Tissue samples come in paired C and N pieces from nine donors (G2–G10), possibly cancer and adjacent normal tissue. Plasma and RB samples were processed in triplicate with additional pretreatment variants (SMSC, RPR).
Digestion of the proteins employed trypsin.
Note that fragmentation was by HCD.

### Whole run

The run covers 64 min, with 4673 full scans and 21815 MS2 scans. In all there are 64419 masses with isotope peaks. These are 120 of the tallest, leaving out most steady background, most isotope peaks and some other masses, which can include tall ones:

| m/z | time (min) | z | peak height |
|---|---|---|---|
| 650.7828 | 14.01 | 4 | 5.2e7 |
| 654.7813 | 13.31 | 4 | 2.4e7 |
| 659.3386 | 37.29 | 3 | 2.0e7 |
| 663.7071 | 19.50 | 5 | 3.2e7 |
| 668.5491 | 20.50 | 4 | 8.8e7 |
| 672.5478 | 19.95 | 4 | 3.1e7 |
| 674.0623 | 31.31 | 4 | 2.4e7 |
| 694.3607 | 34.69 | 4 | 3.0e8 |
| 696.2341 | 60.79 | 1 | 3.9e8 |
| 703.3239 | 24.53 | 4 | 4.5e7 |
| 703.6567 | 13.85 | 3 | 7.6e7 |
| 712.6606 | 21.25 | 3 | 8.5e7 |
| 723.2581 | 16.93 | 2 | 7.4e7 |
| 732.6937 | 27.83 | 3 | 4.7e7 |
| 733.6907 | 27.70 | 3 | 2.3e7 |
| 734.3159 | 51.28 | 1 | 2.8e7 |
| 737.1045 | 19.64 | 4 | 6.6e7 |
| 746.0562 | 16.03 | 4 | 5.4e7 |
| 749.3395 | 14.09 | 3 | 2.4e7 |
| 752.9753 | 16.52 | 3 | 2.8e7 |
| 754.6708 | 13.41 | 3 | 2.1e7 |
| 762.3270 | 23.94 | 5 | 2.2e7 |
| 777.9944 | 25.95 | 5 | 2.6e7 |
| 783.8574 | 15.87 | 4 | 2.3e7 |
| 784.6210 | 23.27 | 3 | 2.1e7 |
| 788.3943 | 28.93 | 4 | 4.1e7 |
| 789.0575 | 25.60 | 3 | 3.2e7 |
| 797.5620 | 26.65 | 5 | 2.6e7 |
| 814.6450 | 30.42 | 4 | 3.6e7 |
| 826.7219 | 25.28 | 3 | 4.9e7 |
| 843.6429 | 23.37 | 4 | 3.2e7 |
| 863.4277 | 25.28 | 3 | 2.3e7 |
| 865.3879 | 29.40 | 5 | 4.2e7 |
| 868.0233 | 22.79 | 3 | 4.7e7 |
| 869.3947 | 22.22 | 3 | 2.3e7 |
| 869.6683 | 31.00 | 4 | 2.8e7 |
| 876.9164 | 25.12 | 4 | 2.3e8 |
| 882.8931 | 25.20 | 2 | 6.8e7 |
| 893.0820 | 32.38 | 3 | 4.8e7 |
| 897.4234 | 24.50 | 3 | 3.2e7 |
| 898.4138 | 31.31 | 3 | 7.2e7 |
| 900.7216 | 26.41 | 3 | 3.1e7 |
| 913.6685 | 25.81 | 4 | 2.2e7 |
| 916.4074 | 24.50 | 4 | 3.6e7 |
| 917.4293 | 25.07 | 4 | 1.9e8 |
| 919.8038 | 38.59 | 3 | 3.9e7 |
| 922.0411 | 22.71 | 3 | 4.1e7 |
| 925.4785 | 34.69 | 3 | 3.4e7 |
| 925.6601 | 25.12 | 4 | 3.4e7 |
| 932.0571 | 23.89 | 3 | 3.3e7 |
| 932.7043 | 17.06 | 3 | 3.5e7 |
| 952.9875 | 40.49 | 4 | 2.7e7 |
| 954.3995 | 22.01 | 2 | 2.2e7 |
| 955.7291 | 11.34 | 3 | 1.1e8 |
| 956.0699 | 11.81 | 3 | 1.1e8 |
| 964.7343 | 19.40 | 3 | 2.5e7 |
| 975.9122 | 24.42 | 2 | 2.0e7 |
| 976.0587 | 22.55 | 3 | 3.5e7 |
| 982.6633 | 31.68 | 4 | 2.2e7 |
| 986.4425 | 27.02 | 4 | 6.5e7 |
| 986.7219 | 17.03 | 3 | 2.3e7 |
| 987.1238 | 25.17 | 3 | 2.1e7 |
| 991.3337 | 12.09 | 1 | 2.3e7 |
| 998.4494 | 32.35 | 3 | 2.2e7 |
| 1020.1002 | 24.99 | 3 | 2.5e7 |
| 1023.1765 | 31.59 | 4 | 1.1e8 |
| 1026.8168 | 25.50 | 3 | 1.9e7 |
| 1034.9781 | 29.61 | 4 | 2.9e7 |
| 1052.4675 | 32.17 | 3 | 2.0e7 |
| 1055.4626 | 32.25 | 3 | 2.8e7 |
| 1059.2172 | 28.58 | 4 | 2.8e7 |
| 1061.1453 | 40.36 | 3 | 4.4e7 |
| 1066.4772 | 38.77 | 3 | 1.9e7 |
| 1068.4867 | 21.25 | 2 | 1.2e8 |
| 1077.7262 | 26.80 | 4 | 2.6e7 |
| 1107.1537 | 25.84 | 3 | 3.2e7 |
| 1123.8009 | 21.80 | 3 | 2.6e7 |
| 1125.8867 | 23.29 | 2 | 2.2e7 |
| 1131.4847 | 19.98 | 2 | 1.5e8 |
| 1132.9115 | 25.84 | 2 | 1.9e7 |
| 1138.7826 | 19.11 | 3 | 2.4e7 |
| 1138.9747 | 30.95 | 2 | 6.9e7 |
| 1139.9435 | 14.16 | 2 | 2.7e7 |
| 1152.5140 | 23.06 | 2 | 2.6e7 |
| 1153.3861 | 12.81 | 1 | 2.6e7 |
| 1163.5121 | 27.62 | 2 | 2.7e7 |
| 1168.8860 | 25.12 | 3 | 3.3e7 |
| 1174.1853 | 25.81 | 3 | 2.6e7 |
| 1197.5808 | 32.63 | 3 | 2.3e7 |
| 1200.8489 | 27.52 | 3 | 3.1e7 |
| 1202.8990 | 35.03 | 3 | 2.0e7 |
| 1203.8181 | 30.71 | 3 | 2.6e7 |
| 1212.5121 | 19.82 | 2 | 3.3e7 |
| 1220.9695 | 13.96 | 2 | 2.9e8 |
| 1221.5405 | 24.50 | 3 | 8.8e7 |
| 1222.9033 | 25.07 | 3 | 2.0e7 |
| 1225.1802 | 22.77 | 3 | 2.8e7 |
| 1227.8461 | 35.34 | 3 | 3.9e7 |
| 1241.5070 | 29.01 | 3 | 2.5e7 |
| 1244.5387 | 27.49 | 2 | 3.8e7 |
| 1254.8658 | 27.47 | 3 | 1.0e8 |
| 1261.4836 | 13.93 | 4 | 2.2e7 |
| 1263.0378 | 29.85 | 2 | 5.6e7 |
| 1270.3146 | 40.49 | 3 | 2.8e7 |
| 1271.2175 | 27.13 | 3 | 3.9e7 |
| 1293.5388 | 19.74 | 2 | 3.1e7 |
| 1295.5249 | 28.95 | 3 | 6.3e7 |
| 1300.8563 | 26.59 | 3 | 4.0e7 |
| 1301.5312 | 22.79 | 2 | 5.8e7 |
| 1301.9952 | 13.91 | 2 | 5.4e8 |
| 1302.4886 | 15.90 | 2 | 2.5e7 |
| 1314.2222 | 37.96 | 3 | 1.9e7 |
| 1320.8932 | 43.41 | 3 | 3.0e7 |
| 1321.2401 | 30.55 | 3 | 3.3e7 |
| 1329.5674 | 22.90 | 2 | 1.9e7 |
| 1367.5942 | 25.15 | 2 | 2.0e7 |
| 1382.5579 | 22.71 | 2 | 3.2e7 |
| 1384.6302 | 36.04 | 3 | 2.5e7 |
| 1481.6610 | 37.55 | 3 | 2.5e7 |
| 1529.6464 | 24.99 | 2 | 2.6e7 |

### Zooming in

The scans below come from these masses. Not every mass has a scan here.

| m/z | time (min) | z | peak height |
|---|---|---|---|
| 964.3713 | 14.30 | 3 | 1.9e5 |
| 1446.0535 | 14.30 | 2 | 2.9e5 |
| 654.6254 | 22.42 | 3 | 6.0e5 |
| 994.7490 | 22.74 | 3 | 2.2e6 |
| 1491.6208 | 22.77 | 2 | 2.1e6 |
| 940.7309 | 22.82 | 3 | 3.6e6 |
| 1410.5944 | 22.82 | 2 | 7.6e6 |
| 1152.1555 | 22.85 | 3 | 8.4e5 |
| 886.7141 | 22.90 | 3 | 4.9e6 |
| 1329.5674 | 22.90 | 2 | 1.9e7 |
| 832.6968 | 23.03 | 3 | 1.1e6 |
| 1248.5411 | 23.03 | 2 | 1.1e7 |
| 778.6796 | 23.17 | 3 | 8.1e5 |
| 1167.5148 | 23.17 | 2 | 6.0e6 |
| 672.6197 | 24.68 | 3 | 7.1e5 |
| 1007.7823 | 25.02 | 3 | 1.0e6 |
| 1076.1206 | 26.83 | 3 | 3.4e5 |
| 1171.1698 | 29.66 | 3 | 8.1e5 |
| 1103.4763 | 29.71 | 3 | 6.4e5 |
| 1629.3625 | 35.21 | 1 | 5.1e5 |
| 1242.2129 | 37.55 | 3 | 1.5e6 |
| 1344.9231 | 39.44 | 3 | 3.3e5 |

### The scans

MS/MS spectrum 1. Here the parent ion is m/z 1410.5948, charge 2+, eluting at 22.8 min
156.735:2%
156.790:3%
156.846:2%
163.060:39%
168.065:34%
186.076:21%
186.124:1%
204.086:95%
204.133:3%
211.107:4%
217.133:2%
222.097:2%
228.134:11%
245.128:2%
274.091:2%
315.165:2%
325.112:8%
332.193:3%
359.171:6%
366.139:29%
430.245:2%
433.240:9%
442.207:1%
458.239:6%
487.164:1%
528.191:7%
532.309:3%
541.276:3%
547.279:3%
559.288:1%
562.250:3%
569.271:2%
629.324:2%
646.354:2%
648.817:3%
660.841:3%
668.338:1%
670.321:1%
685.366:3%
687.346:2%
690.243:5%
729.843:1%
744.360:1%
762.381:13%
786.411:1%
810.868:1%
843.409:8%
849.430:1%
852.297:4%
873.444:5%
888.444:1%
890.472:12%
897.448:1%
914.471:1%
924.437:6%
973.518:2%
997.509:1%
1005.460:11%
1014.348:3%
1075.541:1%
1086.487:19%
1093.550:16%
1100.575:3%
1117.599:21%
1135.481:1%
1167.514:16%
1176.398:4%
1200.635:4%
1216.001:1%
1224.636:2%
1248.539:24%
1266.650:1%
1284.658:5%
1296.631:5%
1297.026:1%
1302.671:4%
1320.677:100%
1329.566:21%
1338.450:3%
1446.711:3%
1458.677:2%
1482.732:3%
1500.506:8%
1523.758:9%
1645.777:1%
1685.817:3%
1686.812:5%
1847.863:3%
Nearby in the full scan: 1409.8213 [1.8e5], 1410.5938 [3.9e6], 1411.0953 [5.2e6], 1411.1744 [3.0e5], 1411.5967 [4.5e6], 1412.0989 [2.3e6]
First choice: VQPFN(HexNAc2Hex8)VTQGK - 0.90
Peaks accounted for: 204.13 [y2]; 332.19 [y3]; 433.24 [y4]; 532.31 [y5]; 646.35 [y6]; 890.47 [y8]; 228.13 [b2]; 685.37 [b6]; 786.41 [b7]; 914.47 [b8]; 186.12 [y2-H2O]; 315.17 [y3-NH3]; 629.32 [y6-NH3]; 873.44 [y8-NH3]; 211.11 [b2-NH3]; 569.27 [b5-NH3]; 668.34 [b6-NH3]; 897.45 [b8-NH3]; 168.07 [HexNAc-2H2O oxonium]; 186.08 [HexNAc-H2O oxonium]; 204.09 [HexNAc oxonium]; 366.14 [HexHexNAc oxonium]; 528.19 [Hex2HexNAc oxonium]; 660.84 [Y1^2]; 762.38 [Y2^2]; 843.41 [Y3^2]; 924.44 [Y4^2]; 1005.46 [Y5^2]; 1117.60 [Y0]; 1320.68 [Y1]; 1523.76 [Y2]; 1685.82 [Y3]; 1847.86 [Y4]; 217.13 [PF-CO internal]; 245.13 [PF internal]; 359.17 [PFN internal]; 458.24 [PFNV internal]; 559.29 [PFNVT internal]; 687.35 [PFNVTQ internal]; 1686.81 [Y3 isotope]

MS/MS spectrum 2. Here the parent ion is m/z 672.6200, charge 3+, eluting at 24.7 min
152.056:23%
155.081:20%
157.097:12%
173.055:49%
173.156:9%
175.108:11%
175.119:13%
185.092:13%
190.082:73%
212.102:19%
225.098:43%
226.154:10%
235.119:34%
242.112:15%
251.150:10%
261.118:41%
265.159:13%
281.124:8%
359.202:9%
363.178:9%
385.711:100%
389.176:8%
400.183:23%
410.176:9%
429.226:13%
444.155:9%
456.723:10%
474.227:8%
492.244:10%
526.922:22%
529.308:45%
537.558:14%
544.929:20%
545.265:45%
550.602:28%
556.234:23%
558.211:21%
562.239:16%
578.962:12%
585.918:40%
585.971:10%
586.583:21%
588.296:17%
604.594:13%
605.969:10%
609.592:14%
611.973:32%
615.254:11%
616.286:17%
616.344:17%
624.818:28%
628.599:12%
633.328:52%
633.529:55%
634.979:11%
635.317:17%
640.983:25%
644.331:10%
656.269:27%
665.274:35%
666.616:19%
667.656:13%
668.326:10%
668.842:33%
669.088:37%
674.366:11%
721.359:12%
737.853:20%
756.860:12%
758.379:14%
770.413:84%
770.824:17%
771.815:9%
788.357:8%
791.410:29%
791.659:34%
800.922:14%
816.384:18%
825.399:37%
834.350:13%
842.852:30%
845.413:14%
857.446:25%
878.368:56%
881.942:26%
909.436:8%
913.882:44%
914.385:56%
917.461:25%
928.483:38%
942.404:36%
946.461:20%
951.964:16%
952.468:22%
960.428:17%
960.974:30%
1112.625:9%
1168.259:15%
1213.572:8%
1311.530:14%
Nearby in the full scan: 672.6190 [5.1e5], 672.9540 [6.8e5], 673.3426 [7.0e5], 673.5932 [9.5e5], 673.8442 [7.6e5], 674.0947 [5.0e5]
First choice: SHTS(ph)EGAHLDITPNSGAAGN - 0.65; else SHT(ph)SEGAHLDITPNSGAAGN - 0.30; else S(ph)HTSEGAHLDITPNSGAAGN - 0.05
The site of the modification is ambiguous.
Peaks accounted for, taking the likeliest candidate: 190.08 [y2]; 261.12 [y3]; 389.18 [y5]; 788.36 [y9]; 225.10 [b2]; 444.16 [b8^2]; 558.21 [b10^2]; 665.27 [b12^2]; 770.82 [b14^2]; 842.85 [b16^2]; 878.37 [b17^2]; 913.88 [b18^2]; 942.40 [b19^2]; 173.06 [y2-NH3]; 1311.53 [b12-H2O]; 616.29 [b12-H3PO4^2]; 656.27 [b12-H2O^2]; 666.62 [precursor-H2O^3]; 400.18 [TPNS internal]; 914.39 [b18^2 isotope]

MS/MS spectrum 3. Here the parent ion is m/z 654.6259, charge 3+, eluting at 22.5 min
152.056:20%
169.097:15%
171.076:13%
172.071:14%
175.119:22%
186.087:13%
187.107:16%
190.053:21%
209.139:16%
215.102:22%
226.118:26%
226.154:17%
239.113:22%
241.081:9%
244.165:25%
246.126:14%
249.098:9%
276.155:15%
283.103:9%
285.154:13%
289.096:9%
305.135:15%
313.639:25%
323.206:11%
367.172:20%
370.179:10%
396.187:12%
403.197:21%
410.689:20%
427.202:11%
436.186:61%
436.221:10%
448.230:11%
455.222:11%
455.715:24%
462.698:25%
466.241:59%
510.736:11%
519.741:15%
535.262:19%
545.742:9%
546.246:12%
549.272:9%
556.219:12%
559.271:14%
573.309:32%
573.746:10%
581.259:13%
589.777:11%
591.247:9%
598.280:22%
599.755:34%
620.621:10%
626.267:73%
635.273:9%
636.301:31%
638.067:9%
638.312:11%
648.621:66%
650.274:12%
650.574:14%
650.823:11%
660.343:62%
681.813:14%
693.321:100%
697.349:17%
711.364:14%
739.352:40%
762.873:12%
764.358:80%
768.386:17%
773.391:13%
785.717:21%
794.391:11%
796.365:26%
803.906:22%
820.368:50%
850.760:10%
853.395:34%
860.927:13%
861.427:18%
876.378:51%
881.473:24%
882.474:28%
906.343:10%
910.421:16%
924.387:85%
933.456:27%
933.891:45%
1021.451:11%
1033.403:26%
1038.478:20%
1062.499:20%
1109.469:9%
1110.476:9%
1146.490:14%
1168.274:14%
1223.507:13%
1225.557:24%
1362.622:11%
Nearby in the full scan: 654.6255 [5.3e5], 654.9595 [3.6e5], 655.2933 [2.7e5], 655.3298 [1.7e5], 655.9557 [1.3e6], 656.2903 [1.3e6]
First choice: HTQVC(cam)INGQC(cam)AGSIC(cam)EK - 0.99
Peaks accounted for: 276.16 [y2]; 436.19 [y3]; 549.27 [y4]; 636.30 [y5]; 693.32 [y6]; 764.36 [y7]; 924.39 [y8]; 462.70 [y8^2]; 1109.47 [y10]; 1223.51 [y11]; 239.11 [b2]; 367.17 [b3]; 466.24 [b4]; 626.27 [b5]; 313.64 [b5^2]; 739.35 [b6]; 370.18 [b6^2]; 853.40 [b7]; 427.20 [b7^2]; 910.42 [b8]; 455.72 [b8^2]; 1038.48 [b9]; 519.74 [b9^2]; 599.76 [b10^2]; 635.27 [b11^2]; 448.23 [b4-H2O]; 1021.45 [b9-NH3]; 510.74 [b9-H2O^2]; 591.25 [b10-NH3^2]; 648.62 [precursor-H2O^3]; 172.07 [NG internal]; 186.09 [GQ internal]; 285.15 [ING internal]; 289.10 [QC(cam) internal]; 1110.48 [y10 isotope]

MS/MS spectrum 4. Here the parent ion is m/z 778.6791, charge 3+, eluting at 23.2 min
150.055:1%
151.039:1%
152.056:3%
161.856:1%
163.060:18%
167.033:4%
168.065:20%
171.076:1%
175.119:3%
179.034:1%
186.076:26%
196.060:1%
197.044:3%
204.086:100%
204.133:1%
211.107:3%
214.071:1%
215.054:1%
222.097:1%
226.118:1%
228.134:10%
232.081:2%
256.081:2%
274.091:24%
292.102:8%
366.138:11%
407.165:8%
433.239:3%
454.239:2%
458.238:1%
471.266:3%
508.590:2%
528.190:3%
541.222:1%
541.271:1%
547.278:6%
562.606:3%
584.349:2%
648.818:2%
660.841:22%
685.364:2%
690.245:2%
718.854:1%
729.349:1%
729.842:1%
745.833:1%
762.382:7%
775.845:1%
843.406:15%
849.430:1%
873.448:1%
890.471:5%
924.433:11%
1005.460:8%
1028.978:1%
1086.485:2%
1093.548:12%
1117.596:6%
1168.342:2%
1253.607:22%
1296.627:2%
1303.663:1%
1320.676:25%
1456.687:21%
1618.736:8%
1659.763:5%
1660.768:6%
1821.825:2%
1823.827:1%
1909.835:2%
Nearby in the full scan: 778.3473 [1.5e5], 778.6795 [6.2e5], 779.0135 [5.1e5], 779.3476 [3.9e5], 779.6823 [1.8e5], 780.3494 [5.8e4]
First choice: VQPFNVTQGK plus an N-glycan near 1216 Da; its composition is open - 0.90
Peaks accounted for: 204.13 [y2]; 433.24 [y4]; 890.47 [y8]; 228.13 [b2]; 685.36 [b6]; 873.45 [y8-NH3]; 211.11 [b2-NH3]; 454.24 [b4-H2O]; 168.07 [HexNAc-2H2O oxonium]; 186.08 [HexNAc-H2O oxonium]; 204.09 [HexNAc oxonium]; 366.14 [HexHexNAc oxonium]; 508.59 [Y2^3]; 528.19 [Hex2HexNAc oxonium]; 562.61 [Y3^3]; 660.84 [Y1^2]; 762.38 [Y2^2]; 843.41 [Y3^2]; 924.43 [Y4^2]; 1005.46 [Y5^2]; 1117.60 [Y0]; 1320.68 [Y1]; 226.12 [QP internal]; 458.24 [PFNV internal]

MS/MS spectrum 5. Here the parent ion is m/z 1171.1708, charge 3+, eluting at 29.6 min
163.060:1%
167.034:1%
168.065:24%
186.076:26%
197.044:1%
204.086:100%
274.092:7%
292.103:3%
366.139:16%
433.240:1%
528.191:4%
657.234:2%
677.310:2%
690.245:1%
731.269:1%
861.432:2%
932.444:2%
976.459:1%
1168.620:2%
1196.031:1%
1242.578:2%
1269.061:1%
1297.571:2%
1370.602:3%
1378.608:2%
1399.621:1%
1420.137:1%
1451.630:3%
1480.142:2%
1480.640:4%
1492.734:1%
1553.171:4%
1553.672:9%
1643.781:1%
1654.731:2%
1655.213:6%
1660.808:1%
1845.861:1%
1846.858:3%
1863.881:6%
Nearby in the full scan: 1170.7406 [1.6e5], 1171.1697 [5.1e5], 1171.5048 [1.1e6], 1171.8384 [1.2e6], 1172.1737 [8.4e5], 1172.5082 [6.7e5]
First choice: QLNDTLDAIEDGTQK, glycosylated (about 1851 Da of glycan, composition uncertain) - 0.90
Peaks accounted for: 433.24 [y4]; 677.31 [y6]; 861.43 [y8]; 976.46 [y9]; 168.07 [HexNAc-2H2O oxonium]; 186.08 [HexNAc-H2O oxonium]; 204.09 [HexNAc oxonium]; 366.14 [HexHexNAc oxonium]; 528.19 [Hex2HexNAc oxonium]; 932.44 [Y1^2]; 1196.03 [Y4^2]; 1660.81 [Y0]; 1863.88 [Y1]

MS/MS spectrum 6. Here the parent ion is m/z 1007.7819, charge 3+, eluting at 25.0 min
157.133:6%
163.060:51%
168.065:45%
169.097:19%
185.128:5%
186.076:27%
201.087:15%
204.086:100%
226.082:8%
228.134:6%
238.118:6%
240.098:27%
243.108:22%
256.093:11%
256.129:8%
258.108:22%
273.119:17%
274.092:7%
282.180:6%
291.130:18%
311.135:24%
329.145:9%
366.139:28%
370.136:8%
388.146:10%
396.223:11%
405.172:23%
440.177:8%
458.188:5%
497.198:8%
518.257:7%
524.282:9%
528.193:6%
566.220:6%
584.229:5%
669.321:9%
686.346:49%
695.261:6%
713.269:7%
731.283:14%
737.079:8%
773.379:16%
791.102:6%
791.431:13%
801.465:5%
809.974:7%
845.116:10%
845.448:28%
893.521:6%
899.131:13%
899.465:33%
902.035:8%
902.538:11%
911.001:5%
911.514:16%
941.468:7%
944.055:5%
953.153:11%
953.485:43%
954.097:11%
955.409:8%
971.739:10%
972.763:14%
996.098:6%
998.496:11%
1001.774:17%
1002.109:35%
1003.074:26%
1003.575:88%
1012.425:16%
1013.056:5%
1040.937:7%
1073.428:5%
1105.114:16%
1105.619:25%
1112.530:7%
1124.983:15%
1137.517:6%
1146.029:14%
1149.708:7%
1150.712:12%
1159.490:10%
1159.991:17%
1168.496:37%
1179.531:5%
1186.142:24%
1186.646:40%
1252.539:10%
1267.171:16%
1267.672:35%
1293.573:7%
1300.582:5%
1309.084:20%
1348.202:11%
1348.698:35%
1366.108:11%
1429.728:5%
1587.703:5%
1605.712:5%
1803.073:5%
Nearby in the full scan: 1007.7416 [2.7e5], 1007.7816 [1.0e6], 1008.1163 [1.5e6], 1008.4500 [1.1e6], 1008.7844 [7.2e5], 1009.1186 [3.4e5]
First choice: EQAEGSEPTSGTEGPEHSVNGPASPALNQGS - 0.90
Peaks accounted for: 291.13 [y3]; 405.17 [y4]; 518.26 [y5]; 686.35 [y7]; 773.38 [y8]; 941.47 [y10]; 998.50 [y11]; 1112.53 [y12]; 1146.03 [y24^2]; 258.11 [b2]; 329.15 [b3]; 458.19 [b4]; 731.28 [b7]; 1073.43 [b11]; 955.41 [b19^2]; 1012.43 [b20^2]; 1040.94 [b21^2]; 1124.98 [b23^2]; 1168.50 [b24^2]; 1252.54 [b26^2]; 1309.08 [b27^2]; 1366.11 [b28^2]; 273.12 [y3-H2O]; 388.15 [y4-NH3]; 669.32 [y7-NH3]; 1137.52 [y24-NH3^2]; 240.10 [b2-H2O]; 311.14 [b3-H2O]; 440.18 [b4-H2O]; 497.20 [b5-H2O]; 584.23 [b6-H2O]; 713.27 [b7-H2O]; 1159.49 [b24-H2O^2]; 1159.99 [b24-NH3^2]; 1300.58 [b27-NH3^2]; 1001.77 [precursor-H2O^3]; 1002.11 [precursor-NH3^3]; 238.12 [PAS-H2O internal]; 256.13 [PAS internal]; 282.18 [PAL internal]; 396.22 [PALN internal]; 524.28 [PALNQ internal]

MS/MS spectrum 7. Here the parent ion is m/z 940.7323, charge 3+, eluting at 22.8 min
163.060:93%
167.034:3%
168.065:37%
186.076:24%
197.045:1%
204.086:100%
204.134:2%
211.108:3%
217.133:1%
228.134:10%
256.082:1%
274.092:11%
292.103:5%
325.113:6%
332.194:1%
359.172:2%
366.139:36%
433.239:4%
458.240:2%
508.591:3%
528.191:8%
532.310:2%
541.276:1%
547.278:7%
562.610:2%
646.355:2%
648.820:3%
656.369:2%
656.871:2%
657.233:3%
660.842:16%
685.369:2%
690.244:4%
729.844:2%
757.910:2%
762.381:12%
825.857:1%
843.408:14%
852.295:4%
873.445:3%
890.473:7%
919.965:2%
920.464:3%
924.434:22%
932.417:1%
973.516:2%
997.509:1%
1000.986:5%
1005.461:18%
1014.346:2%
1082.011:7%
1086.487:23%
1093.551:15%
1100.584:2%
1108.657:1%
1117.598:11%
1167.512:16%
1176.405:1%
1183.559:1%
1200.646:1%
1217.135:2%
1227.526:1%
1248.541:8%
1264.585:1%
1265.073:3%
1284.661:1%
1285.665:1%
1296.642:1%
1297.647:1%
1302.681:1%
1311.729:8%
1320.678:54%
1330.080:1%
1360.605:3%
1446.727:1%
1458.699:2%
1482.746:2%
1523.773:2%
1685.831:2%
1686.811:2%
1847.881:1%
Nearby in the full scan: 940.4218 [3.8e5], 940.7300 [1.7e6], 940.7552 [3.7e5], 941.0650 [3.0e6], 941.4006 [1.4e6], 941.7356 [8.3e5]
First choice: VQPFNVTQGK carrying about 1703 Da of N-glycan of unsettled composition - 0.90
Peaks accounted for: 204.13 [y2]; 332.19 [y3]; 433.24 [y4]; 532.31 [y5]; 646.36 [y6]; 890.47 [y8]; 228.13 [b2]; 685.37 [b6]; 873.45 [y8-NH3]; 211.11 [b2-NH3]; 168.07 [HexNAc-2H2O oxonium]; 186.08 [HexNAc-H2O oxonium]; 204.09 [HexNAc oxonium]; 366.14 [HexHexNAc oxonium]; 508.59 [Y2^3]; 528.19 [Hex2HexNAc oxonium]; 562.61 [Y3^3]; 660.84 [Y1^2]; 762.38 [Y2^2]; 843.41 [Y3^2]; 924.43 [Y4^2]; 1005.46 [Y5^2]; 1117.60 [Y0]; 1320.68 [Y1]; 1523.77 [Y2]; 1685.83 [Y3]; 1847.88 [Y4]; 359.17 [PFN internal]; 458.24 [PFNV internal]

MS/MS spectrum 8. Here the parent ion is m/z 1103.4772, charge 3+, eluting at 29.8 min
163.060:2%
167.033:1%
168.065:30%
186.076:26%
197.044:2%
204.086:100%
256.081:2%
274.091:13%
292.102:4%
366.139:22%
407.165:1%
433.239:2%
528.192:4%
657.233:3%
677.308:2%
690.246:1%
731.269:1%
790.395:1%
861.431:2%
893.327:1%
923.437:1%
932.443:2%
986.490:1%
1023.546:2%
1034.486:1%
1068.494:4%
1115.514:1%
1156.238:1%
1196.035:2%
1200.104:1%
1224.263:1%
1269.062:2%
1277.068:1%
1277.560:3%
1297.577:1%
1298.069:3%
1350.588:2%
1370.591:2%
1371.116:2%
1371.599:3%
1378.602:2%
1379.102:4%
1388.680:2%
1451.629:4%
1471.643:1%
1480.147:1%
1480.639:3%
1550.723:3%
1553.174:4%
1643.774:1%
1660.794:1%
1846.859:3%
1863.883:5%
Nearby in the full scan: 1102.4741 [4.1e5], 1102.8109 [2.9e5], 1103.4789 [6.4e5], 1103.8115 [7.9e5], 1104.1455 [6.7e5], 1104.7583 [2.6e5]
First choice: QLNDTLDAIEDGTQK, glycosylated (about 1648 Da of glycan, composition uncertain) - 0.90
Peaks accounted for: 433.24 [y4]; 677.31 [y6]; 790.40 [y7]; 861.43 [y8]; 168.07 [HexNAc-2H2O oxonium]; 186.08 [HexNAc-H2O oxonium]; 204.09 [HexNAc oxonium]; 366.14 [HexHexNAc oxonium]; 528.19 [Hex2HexNAc oxonium]; 932.44 [Y1^2]; 1196.04 [Y4^2]; 1277.07 [Y5^2]; 1660.79 [Y0]; 1863.88 [Y1]; 1277.56 [Y5^2 isotope]

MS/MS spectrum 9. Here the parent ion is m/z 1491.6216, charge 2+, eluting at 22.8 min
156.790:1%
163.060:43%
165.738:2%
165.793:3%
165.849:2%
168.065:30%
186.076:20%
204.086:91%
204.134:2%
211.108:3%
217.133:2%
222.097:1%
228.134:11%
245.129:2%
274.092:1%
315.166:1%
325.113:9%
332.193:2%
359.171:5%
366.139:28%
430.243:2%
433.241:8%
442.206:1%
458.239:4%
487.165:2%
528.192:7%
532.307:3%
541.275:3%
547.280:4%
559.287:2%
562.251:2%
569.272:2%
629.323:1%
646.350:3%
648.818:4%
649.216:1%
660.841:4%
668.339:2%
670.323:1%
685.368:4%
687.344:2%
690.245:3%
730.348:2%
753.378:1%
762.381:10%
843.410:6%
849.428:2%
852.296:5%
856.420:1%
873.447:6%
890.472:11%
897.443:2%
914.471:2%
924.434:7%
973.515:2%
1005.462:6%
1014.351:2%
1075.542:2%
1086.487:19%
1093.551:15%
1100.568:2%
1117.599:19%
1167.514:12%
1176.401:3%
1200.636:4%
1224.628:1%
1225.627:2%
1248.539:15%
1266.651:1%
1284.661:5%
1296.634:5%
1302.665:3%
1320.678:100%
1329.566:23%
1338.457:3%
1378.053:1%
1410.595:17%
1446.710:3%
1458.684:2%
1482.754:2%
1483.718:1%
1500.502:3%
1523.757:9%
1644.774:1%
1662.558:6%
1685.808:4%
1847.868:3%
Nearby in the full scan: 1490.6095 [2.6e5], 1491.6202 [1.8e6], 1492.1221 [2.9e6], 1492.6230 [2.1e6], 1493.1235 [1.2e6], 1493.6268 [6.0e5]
First choice: VQPFN(HexNAc2Hex9)VTQGK - 0.90
Peaks accounted for: 204.13 [y2]; 332.19 [y3]; 433.24 [y4]; 532.31 [y5]; 646.35 [y6]; 890.47 [y8]; 228.13 [b2]; 685.37 [b6]; 914.47 [b8]; 315.17 [y3-NH3]; 629.32 [y6-NH3]; 873.45 [y8-NH3]; 211.11 [b2-NH3]; 569.27 [b5-NH3]; 668.34 [b6-NH3]; 897.44 [b8-NH3]; 168.07 [HexNAc-2H2O oxonium]; 186.08 [HexNAc-H2O oxonium]; 204.09 [HexNAc oxonium]; 366.14 [HexHexNAc oxonium]; 528.19 [Hex2HexNAc oxonium]; 660.84 [Y1^2]; 762.38 [Y2^2]; 843.41 [Y3^2]; 924.43 [Y4^2]; 1005.46 [Y5^2]; 1117.60 [Y0]; 1320.68 [Y1]; 1523.76 [Y2]; 1685.81 [Y3]; 1847.87 [Y4]; 217.13 [PF-CO internal]; 245.13 [PF internal]; 359.17 [PFN internal]; 458.24 [PFNV internal]; 559.29 [PFNVT internal]; 687.34 [PFNVTQ internal]

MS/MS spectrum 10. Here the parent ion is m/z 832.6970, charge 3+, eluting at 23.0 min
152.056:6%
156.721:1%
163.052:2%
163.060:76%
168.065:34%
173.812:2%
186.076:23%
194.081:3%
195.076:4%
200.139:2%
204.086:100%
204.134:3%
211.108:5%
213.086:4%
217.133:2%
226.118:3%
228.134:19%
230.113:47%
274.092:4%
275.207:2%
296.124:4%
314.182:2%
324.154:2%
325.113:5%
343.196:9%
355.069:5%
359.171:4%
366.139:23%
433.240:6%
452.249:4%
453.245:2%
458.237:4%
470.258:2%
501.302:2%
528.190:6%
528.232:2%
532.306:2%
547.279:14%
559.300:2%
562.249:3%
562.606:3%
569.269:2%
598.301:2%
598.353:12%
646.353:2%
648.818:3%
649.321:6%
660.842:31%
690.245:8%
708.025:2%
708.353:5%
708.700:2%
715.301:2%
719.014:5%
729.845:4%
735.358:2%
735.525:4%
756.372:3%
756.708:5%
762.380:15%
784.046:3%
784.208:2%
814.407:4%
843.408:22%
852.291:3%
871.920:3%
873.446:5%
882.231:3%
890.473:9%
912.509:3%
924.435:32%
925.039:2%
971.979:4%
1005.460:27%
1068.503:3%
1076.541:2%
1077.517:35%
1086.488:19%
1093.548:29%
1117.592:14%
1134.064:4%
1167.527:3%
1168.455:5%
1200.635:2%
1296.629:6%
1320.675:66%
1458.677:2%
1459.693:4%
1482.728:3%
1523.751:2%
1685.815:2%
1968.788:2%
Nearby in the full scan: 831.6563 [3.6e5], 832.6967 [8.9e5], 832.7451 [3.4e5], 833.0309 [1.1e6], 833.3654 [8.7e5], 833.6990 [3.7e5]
First choice: VQPFN(HexNAc2Hex6)VTQGK - 0.90
Peaks accounted for: 204.13 [y2]; 433.24 [y4]; 532.31 [y5]; 646.35 [y6]; 890.47 [y8]; 228.13 [b2]; 314.18 [y3-H2O]; 873.45 [y8-NH3]; 211.11 [b2-NH3]; 569.27 [b5-NH3]; 200.14 [a2]; 168.07 [HexNAc-2H2O oxonium]; 186.08 [HexNAc-H2O oxonium]; 204.09 [HexNAc oxonium]; 366.14 [HexHexNAc oxonium]; 528.19 [Hex2HexNAc oxonium]; 559.30 [Y0^2]; 562.61 [Y3^3]; 660.84 [Y1^2]; 762.38 [Y2^2]; 843.41 [Y3^2]; 924.44 [Y4^2]; 1005.46 [Y5^2]; 1117.59 [Y0]; 1320.68 [Y1]; 1523.75 [Y2]; 1685.82 [Y3]; 226.12 [QP internal]; 230.11 [TQ internal]; 359.17 [PFN internal]; 458.24 [PFNV internal]

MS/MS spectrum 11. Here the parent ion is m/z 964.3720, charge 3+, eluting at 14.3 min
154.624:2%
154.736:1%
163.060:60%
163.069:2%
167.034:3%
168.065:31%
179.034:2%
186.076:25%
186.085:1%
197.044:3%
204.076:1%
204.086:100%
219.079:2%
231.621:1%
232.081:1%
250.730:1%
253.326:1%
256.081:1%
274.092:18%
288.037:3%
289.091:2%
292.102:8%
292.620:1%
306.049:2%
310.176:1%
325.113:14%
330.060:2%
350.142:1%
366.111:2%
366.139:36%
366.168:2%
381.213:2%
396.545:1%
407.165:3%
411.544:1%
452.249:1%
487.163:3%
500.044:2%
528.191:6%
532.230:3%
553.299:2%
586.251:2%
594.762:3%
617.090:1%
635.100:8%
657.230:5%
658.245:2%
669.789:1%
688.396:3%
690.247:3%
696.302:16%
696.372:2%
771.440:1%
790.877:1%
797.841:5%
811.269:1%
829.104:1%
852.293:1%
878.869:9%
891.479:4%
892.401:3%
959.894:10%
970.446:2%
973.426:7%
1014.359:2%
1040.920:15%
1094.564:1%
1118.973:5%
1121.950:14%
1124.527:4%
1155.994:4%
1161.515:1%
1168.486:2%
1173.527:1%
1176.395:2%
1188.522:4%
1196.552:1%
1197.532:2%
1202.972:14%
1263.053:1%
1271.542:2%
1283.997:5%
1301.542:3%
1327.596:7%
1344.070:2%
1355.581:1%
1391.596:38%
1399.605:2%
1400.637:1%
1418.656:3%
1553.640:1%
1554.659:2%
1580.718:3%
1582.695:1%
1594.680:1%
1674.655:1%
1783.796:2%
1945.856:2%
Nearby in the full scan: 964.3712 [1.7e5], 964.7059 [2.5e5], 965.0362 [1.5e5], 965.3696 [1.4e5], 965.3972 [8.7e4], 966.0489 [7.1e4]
First choice: AM(ox)SSNETAAYK plus an N-glycan near 1703 Da; its composition is open - 0.90
Peaks accounted for: 310.18 [y2]; 381.21 [y3]; 452.25 [y4]; 553.30 [y5]; 970.45 [y9]; 219.08 [b2]; 168.07 [HexNAc-2H2O oxonium]; 186.08 [HexNAc-H2O oxonium]; 204.09 [HexNAc oxonium]; 366.14 [HexHexNAc oxonium]; 528.19 [Hex2HexNAc oxonium]; 532.23 [Y2^3]; 586.25 [Y3^3]; 594.76 [Y0^2]; 696.30 [Y1^2]; 797.84 [Y2^2]; 878.87 [Y3^2]; 959.89 [Y4^2]; 1040.92 [Y5^2]; 1188.52 [Y0]; 1391.60 [Y1]; 1594.68 [Y2]

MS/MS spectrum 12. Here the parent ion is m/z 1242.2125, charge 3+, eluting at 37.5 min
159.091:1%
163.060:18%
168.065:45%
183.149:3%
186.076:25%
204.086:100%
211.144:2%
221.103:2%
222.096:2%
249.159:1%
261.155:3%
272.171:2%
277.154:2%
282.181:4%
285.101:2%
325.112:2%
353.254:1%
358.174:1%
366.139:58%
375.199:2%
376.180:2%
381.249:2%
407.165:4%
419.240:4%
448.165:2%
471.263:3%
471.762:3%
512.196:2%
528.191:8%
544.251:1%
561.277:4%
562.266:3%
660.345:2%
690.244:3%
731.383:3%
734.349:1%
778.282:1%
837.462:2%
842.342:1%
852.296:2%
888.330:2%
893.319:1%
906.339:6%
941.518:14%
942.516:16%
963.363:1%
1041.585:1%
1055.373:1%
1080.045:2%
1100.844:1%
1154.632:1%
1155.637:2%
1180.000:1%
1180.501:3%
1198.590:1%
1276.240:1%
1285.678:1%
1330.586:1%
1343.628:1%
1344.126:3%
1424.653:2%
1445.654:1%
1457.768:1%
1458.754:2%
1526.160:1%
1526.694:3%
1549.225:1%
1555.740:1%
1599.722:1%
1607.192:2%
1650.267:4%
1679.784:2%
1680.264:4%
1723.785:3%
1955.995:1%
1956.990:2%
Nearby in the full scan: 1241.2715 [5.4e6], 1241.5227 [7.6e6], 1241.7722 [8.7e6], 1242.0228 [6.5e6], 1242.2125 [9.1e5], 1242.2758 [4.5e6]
First choice: IYVLDGTQN(HexNAc4Hex5Fuc1)DTAFVFPR - 0.90
Peaks accounted for: 272.17 [y2]; 419.24 [y3]; 837.46 [y7]; 734.35 [y13^2]; 277.15 [b2]; 249.16 [a2]; 168.07 [HexNAc-2H2O oxonium]; 186.08 [HexNAc-H2O oxonium]; 204.09 [HexNAc oxonium]; 366.14 [HexHexNAc oxonium]; 512.20 [HexHexNAcFuc oxonium]; 528.19 [Hex2HexNAc oxonium]; 1343.63 [Y4^2]; 1424.65 [Y5^2]; 1956.00 [Y0]; 1344.13 [Y4^2 isotope]; 1956.99 [Y0 isotope]

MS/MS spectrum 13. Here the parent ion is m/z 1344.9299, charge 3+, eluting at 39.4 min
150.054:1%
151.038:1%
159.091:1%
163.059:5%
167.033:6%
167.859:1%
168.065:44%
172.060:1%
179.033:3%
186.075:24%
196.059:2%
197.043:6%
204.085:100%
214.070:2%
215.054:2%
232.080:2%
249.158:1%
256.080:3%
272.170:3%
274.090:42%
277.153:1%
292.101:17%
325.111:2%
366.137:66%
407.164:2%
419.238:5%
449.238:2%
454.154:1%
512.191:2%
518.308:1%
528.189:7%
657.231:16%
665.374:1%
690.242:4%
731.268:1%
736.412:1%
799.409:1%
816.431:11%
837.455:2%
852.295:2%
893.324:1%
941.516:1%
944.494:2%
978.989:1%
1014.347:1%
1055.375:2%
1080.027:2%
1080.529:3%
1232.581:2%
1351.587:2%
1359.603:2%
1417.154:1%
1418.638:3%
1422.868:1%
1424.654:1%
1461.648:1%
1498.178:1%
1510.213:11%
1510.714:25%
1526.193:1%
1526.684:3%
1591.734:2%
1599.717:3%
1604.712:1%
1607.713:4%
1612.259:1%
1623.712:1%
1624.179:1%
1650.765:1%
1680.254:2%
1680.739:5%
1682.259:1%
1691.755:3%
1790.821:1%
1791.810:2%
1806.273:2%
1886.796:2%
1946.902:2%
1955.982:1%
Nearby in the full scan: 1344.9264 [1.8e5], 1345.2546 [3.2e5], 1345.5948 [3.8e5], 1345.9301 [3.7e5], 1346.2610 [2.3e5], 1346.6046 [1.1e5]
First choice: IYVLDGTQNDTAFVFPR with an N-glycan of about 2077 Da, composition not settled - 0.90
Peaks accounted for: 272.17 [y2]; 419.24 [y3]; 518.31 [y4]; 665.37 [y5]; 736.41 [y6]; 837.46 [y7]; 277.15 [b2]; 249.16 [a2]; 168.07 [HexNAc-2H2O oxonium]; 186.08 [HexNAc-H2O oxonium]; 204.09 [HexNAc oxonium]; 366.14 [HexHexNAc oxonium]; 512.19 [HexHexNAcFuc oxonium]; 528.19 [Hex2HexNAc oxonium]; 1080.03 [Y1^2]; 1424.65 [Y5^2]; 1955.98 [Y0]; 1080.53 [Y1^2 isotope]

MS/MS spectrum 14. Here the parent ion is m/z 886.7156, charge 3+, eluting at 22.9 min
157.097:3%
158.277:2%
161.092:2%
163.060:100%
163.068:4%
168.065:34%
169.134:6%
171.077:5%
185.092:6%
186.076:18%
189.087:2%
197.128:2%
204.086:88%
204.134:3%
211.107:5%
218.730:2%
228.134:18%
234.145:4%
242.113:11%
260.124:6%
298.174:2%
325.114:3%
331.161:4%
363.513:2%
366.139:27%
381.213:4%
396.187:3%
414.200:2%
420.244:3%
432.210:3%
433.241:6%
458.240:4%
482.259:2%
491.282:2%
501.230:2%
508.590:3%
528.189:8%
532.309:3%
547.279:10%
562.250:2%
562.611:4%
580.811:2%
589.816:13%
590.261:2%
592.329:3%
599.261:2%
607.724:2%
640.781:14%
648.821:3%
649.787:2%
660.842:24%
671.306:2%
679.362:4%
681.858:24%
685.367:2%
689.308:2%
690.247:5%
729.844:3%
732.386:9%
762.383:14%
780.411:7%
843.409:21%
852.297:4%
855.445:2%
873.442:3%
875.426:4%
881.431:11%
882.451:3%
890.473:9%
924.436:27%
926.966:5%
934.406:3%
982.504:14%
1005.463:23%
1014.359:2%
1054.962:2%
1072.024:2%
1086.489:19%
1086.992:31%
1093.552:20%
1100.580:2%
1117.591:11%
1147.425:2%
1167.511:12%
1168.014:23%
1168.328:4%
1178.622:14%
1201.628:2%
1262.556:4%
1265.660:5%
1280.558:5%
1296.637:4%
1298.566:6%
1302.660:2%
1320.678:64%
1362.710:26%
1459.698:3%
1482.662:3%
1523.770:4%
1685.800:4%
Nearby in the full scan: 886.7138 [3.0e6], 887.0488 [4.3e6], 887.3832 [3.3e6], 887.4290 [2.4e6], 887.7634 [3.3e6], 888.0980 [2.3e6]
First choice: VQPFN(HexNAc2Hex7)VTQGK - 0.90
Peaks accounted for: 204.13 [y2]; 433.24 [y4]; 532.31 [y5]; 890.47 [y8]; 228.13 [b2]; 685.37 [b6]; 873.44 [y8-NH3]; 211.11 [b2-NH3]; 168.07 [HexNAc-2H2O oxonium]; 186.08 [HexNAc-H2O oxonium]; 204.09 [HexNAc oxonium]; 366.14 [HexHexNAc oxonium]; 508.59 [Y2^3]; 528.19 [Hex2HexNAc oxonium]; 562.61 [Y3^3]; 660.84 [Y1^2]; 762.38 [Y2^2]; 843.41 [Y3^2]; 924.44 [Y4^2]; 1005.46 [Y5^2]; 1117.59 [Y0]; 1320.68 [Y1]; 1523.77 [Y2]; 1685.80 [Y3]; 458.24 [PFNV internal]

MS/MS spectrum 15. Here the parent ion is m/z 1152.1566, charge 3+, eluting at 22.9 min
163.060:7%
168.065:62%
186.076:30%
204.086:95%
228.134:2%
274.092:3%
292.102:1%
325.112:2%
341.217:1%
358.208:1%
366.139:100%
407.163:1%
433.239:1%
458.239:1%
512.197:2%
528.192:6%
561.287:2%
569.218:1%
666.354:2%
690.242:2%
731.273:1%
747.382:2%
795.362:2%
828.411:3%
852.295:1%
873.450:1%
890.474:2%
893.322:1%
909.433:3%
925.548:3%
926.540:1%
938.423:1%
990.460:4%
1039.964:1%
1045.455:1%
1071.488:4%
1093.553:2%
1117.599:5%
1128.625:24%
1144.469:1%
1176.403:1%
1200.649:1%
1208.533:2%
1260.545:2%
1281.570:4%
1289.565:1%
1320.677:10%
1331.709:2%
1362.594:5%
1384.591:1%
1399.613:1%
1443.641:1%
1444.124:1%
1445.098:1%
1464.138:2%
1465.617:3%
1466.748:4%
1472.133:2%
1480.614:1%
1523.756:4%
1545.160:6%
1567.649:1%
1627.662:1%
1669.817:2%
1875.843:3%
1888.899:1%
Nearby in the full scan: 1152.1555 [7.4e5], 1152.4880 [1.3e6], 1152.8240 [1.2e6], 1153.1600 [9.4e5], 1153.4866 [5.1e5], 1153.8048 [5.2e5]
First choice: VQPFNVTQGK carrying about 2337 Da of N-glycan of unsettled composition - 0.90
Peaks accounted for: 433.24 [y4]; 890.47 [y8]; 228.13 [b2]; 873.45 [y8-NH3]; 168.07 [HexNAc-2H2O oxonium]; 186.08 [HexNAc-H2O oxonium]; 204.09 [HexNAc oxonium]; 366.14 [HexHexNAc oxonium]; 512.20 [HexHexNAcFuc oxonium]; 528.19 [Hex2HexNAc oxonium]; 1117.60 [Y0]; 1320.68 [Y1]; 1466.75 [Y1+Fuc]; 1523.76 [Y2]; 1669.82 [Y2+Fuc]; 458.24 [PFNV internal]

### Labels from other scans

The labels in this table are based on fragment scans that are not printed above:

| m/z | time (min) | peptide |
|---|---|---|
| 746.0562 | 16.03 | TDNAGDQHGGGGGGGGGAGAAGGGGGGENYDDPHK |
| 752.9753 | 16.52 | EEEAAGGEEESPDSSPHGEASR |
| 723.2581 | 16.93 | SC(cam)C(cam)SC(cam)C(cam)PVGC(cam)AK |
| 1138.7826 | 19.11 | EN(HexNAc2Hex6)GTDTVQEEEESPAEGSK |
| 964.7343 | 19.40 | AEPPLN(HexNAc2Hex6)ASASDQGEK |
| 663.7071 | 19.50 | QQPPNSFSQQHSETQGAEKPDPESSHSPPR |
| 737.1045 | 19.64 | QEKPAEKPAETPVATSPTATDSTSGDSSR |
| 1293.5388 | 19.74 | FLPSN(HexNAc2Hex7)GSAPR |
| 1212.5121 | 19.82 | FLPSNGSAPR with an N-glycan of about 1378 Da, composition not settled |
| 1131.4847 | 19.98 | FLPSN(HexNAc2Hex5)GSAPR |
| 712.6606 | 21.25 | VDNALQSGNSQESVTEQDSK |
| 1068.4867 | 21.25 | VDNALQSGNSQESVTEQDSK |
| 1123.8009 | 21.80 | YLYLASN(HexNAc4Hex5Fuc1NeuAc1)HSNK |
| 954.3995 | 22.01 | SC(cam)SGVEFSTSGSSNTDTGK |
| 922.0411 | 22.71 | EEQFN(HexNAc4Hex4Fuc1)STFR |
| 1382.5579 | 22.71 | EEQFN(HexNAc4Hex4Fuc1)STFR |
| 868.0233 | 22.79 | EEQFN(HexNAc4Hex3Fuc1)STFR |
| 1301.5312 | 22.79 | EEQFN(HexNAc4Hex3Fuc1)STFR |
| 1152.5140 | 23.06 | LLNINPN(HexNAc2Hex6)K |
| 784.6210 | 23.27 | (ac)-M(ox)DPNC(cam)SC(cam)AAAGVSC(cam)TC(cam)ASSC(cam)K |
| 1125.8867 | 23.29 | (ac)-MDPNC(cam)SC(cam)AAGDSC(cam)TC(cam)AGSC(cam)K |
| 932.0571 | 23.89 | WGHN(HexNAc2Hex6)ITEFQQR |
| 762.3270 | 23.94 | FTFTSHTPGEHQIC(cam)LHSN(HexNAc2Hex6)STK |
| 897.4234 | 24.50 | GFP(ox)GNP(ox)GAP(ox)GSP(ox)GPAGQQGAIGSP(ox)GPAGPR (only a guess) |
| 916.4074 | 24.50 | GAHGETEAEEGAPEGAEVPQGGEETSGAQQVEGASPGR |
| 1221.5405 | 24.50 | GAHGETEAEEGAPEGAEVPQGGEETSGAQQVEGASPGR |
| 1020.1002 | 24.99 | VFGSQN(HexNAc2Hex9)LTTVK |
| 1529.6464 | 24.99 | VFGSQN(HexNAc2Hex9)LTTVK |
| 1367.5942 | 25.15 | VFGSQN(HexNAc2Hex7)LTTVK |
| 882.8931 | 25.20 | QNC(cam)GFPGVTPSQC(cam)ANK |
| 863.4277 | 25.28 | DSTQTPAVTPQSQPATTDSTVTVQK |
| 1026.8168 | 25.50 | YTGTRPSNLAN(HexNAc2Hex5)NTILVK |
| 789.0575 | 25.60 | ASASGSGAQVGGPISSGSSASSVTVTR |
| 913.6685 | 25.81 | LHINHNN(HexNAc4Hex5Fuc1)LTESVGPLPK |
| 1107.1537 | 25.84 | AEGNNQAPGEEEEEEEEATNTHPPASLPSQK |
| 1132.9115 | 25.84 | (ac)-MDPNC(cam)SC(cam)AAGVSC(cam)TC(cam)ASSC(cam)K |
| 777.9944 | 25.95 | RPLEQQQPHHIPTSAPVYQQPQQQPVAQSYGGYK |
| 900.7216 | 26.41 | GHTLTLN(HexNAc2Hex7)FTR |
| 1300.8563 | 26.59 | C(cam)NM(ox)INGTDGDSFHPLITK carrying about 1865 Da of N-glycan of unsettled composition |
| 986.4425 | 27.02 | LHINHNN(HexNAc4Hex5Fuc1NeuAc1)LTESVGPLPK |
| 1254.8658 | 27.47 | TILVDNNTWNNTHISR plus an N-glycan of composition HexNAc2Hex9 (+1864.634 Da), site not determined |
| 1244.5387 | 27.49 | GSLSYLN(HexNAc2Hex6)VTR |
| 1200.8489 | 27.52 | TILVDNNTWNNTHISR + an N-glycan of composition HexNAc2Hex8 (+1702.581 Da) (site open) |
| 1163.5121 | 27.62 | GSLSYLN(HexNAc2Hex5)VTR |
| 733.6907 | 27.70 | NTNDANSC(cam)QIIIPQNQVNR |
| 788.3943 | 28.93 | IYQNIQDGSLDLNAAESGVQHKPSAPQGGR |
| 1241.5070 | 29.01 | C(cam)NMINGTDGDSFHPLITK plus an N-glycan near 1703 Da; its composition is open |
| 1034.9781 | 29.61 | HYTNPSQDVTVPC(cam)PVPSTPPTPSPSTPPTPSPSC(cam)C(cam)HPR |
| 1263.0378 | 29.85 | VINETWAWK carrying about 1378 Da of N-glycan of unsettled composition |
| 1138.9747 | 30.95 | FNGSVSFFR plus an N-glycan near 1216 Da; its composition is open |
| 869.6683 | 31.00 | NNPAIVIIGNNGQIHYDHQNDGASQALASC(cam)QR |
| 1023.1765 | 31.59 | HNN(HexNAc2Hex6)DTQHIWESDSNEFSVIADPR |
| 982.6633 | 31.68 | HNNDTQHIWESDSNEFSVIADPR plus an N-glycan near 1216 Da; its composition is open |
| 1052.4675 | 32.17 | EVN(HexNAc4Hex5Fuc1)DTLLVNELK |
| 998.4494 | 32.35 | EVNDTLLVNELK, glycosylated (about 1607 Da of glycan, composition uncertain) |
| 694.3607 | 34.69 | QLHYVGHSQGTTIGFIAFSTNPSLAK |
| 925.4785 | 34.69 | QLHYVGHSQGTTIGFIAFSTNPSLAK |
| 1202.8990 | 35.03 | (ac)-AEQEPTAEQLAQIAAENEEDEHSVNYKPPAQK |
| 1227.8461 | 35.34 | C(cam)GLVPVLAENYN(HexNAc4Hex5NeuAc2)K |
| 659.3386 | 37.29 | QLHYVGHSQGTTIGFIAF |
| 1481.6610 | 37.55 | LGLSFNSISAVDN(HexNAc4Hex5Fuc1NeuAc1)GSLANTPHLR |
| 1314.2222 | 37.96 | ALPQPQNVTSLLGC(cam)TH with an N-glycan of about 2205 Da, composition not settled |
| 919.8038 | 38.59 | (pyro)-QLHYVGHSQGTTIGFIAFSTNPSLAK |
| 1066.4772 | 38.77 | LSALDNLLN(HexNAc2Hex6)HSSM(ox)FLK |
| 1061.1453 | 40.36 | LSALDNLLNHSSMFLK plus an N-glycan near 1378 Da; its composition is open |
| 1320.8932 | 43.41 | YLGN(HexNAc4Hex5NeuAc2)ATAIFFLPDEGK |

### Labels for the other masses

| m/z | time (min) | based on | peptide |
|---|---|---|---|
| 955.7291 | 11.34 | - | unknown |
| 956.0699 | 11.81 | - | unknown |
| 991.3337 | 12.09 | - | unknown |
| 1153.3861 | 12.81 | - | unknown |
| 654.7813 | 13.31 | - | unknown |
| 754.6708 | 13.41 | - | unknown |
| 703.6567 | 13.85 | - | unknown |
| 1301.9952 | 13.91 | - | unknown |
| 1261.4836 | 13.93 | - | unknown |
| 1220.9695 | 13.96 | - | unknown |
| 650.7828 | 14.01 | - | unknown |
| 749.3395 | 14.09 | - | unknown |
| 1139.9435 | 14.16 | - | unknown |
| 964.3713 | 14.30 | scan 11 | AM(ox)SSNETAAYK carrying about 1703 Da of N-glycan of unsettled composition |
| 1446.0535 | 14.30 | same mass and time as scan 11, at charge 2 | AM(ox)SSNETAAYK plus an N-glycan near 1703 Da; its composition is open |
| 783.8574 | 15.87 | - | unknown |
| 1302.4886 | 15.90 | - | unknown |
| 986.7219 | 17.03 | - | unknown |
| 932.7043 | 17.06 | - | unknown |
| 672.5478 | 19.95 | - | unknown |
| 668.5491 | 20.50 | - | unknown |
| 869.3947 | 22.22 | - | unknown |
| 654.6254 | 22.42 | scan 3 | HTQVC(cam)INGQC(cam)AGSIC(cam)EK |
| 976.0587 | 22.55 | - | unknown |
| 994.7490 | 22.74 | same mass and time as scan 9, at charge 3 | VQPFN(HexNAc2Hex9)VTQGK |
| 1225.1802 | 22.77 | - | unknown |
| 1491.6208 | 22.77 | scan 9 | VQPFN(HexNAc2Hex9)VTQGK |
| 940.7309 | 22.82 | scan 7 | VQPFNVTQGK, glycosylated (about 1703 Da of glycan, composition uncertain) |
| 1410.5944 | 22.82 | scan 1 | VQPFN(HexNAc2Hex8)VTQGK |
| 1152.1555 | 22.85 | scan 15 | VQPFNVTQGK with an N-glycan of about 2337 Da, composition not settled |
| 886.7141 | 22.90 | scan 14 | VQPFN(HexNAc2Hex7)VTQGK |
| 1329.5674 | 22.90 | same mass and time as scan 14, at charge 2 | VQPFN(HexNAc2Hex7)VTQGK |
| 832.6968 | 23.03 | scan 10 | VQPFN(HexNAc2Hex6)VTQGK |
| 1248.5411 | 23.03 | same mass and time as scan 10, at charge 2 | VQPFN(HexNAc2Hex6)VTQGK |
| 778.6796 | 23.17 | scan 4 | VQPFNVTQGK, glycosylated (about 1216 Da of glycan, composition uncertain) |
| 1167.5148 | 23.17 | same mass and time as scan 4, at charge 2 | VQPFNVTQGK plus an N-glycan near 1216 Da; its composition is open |
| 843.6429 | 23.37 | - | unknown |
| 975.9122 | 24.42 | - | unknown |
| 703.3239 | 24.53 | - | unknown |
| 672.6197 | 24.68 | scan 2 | SHTS(ph)EGAHLDITPNSGAAGN (site uncertain) |
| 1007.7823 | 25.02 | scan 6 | EQAEGSEPTSGTEGPEHSVNGPASPALNQGS |
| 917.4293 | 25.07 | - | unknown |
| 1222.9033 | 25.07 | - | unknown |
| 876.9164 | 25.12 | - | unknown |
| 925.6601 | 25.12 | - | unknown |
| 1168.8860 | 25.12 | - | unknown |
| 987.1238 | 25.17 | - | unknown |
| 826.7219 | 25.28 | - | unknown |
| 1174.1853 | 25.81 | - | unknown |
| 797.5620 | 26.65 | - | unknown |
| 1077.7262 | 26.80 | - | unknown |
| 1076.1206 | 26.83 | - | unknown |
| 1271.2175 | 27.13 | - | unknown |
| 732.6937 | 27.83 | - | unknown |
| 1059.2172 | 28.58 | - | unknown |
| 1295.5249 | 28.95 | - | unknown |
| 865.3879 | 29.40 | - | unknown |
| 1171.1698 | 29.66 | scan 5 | QLNDTLDAIEDGTQK plus an N-glycan near 1851 Da; its composition is open |
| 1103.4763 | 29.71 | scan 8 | QLNDTLDAIEDGTQK, glycosylated (about 1648 Da of glycan, composition uncertain) |
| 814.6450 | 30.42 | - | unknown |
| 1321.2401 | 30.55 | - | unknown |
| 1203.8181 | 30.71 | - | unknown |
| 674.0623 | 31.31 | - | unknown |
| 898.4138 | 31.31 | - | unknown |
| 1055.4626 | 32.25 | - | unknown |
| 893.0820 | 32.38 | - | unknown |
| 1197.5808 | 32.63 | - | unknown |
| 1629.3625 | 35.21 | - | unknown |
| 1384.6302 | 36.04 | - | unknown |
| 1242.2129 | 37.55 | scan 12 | IYVLDGTQN(HexNAc4Hex5Fuc1)DTAFVFPR |
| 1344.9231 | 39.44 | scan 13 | IYVLDGTQNDTAFVFPR, glycosylated (about 2077 Da of glycan, composition uncertain) |
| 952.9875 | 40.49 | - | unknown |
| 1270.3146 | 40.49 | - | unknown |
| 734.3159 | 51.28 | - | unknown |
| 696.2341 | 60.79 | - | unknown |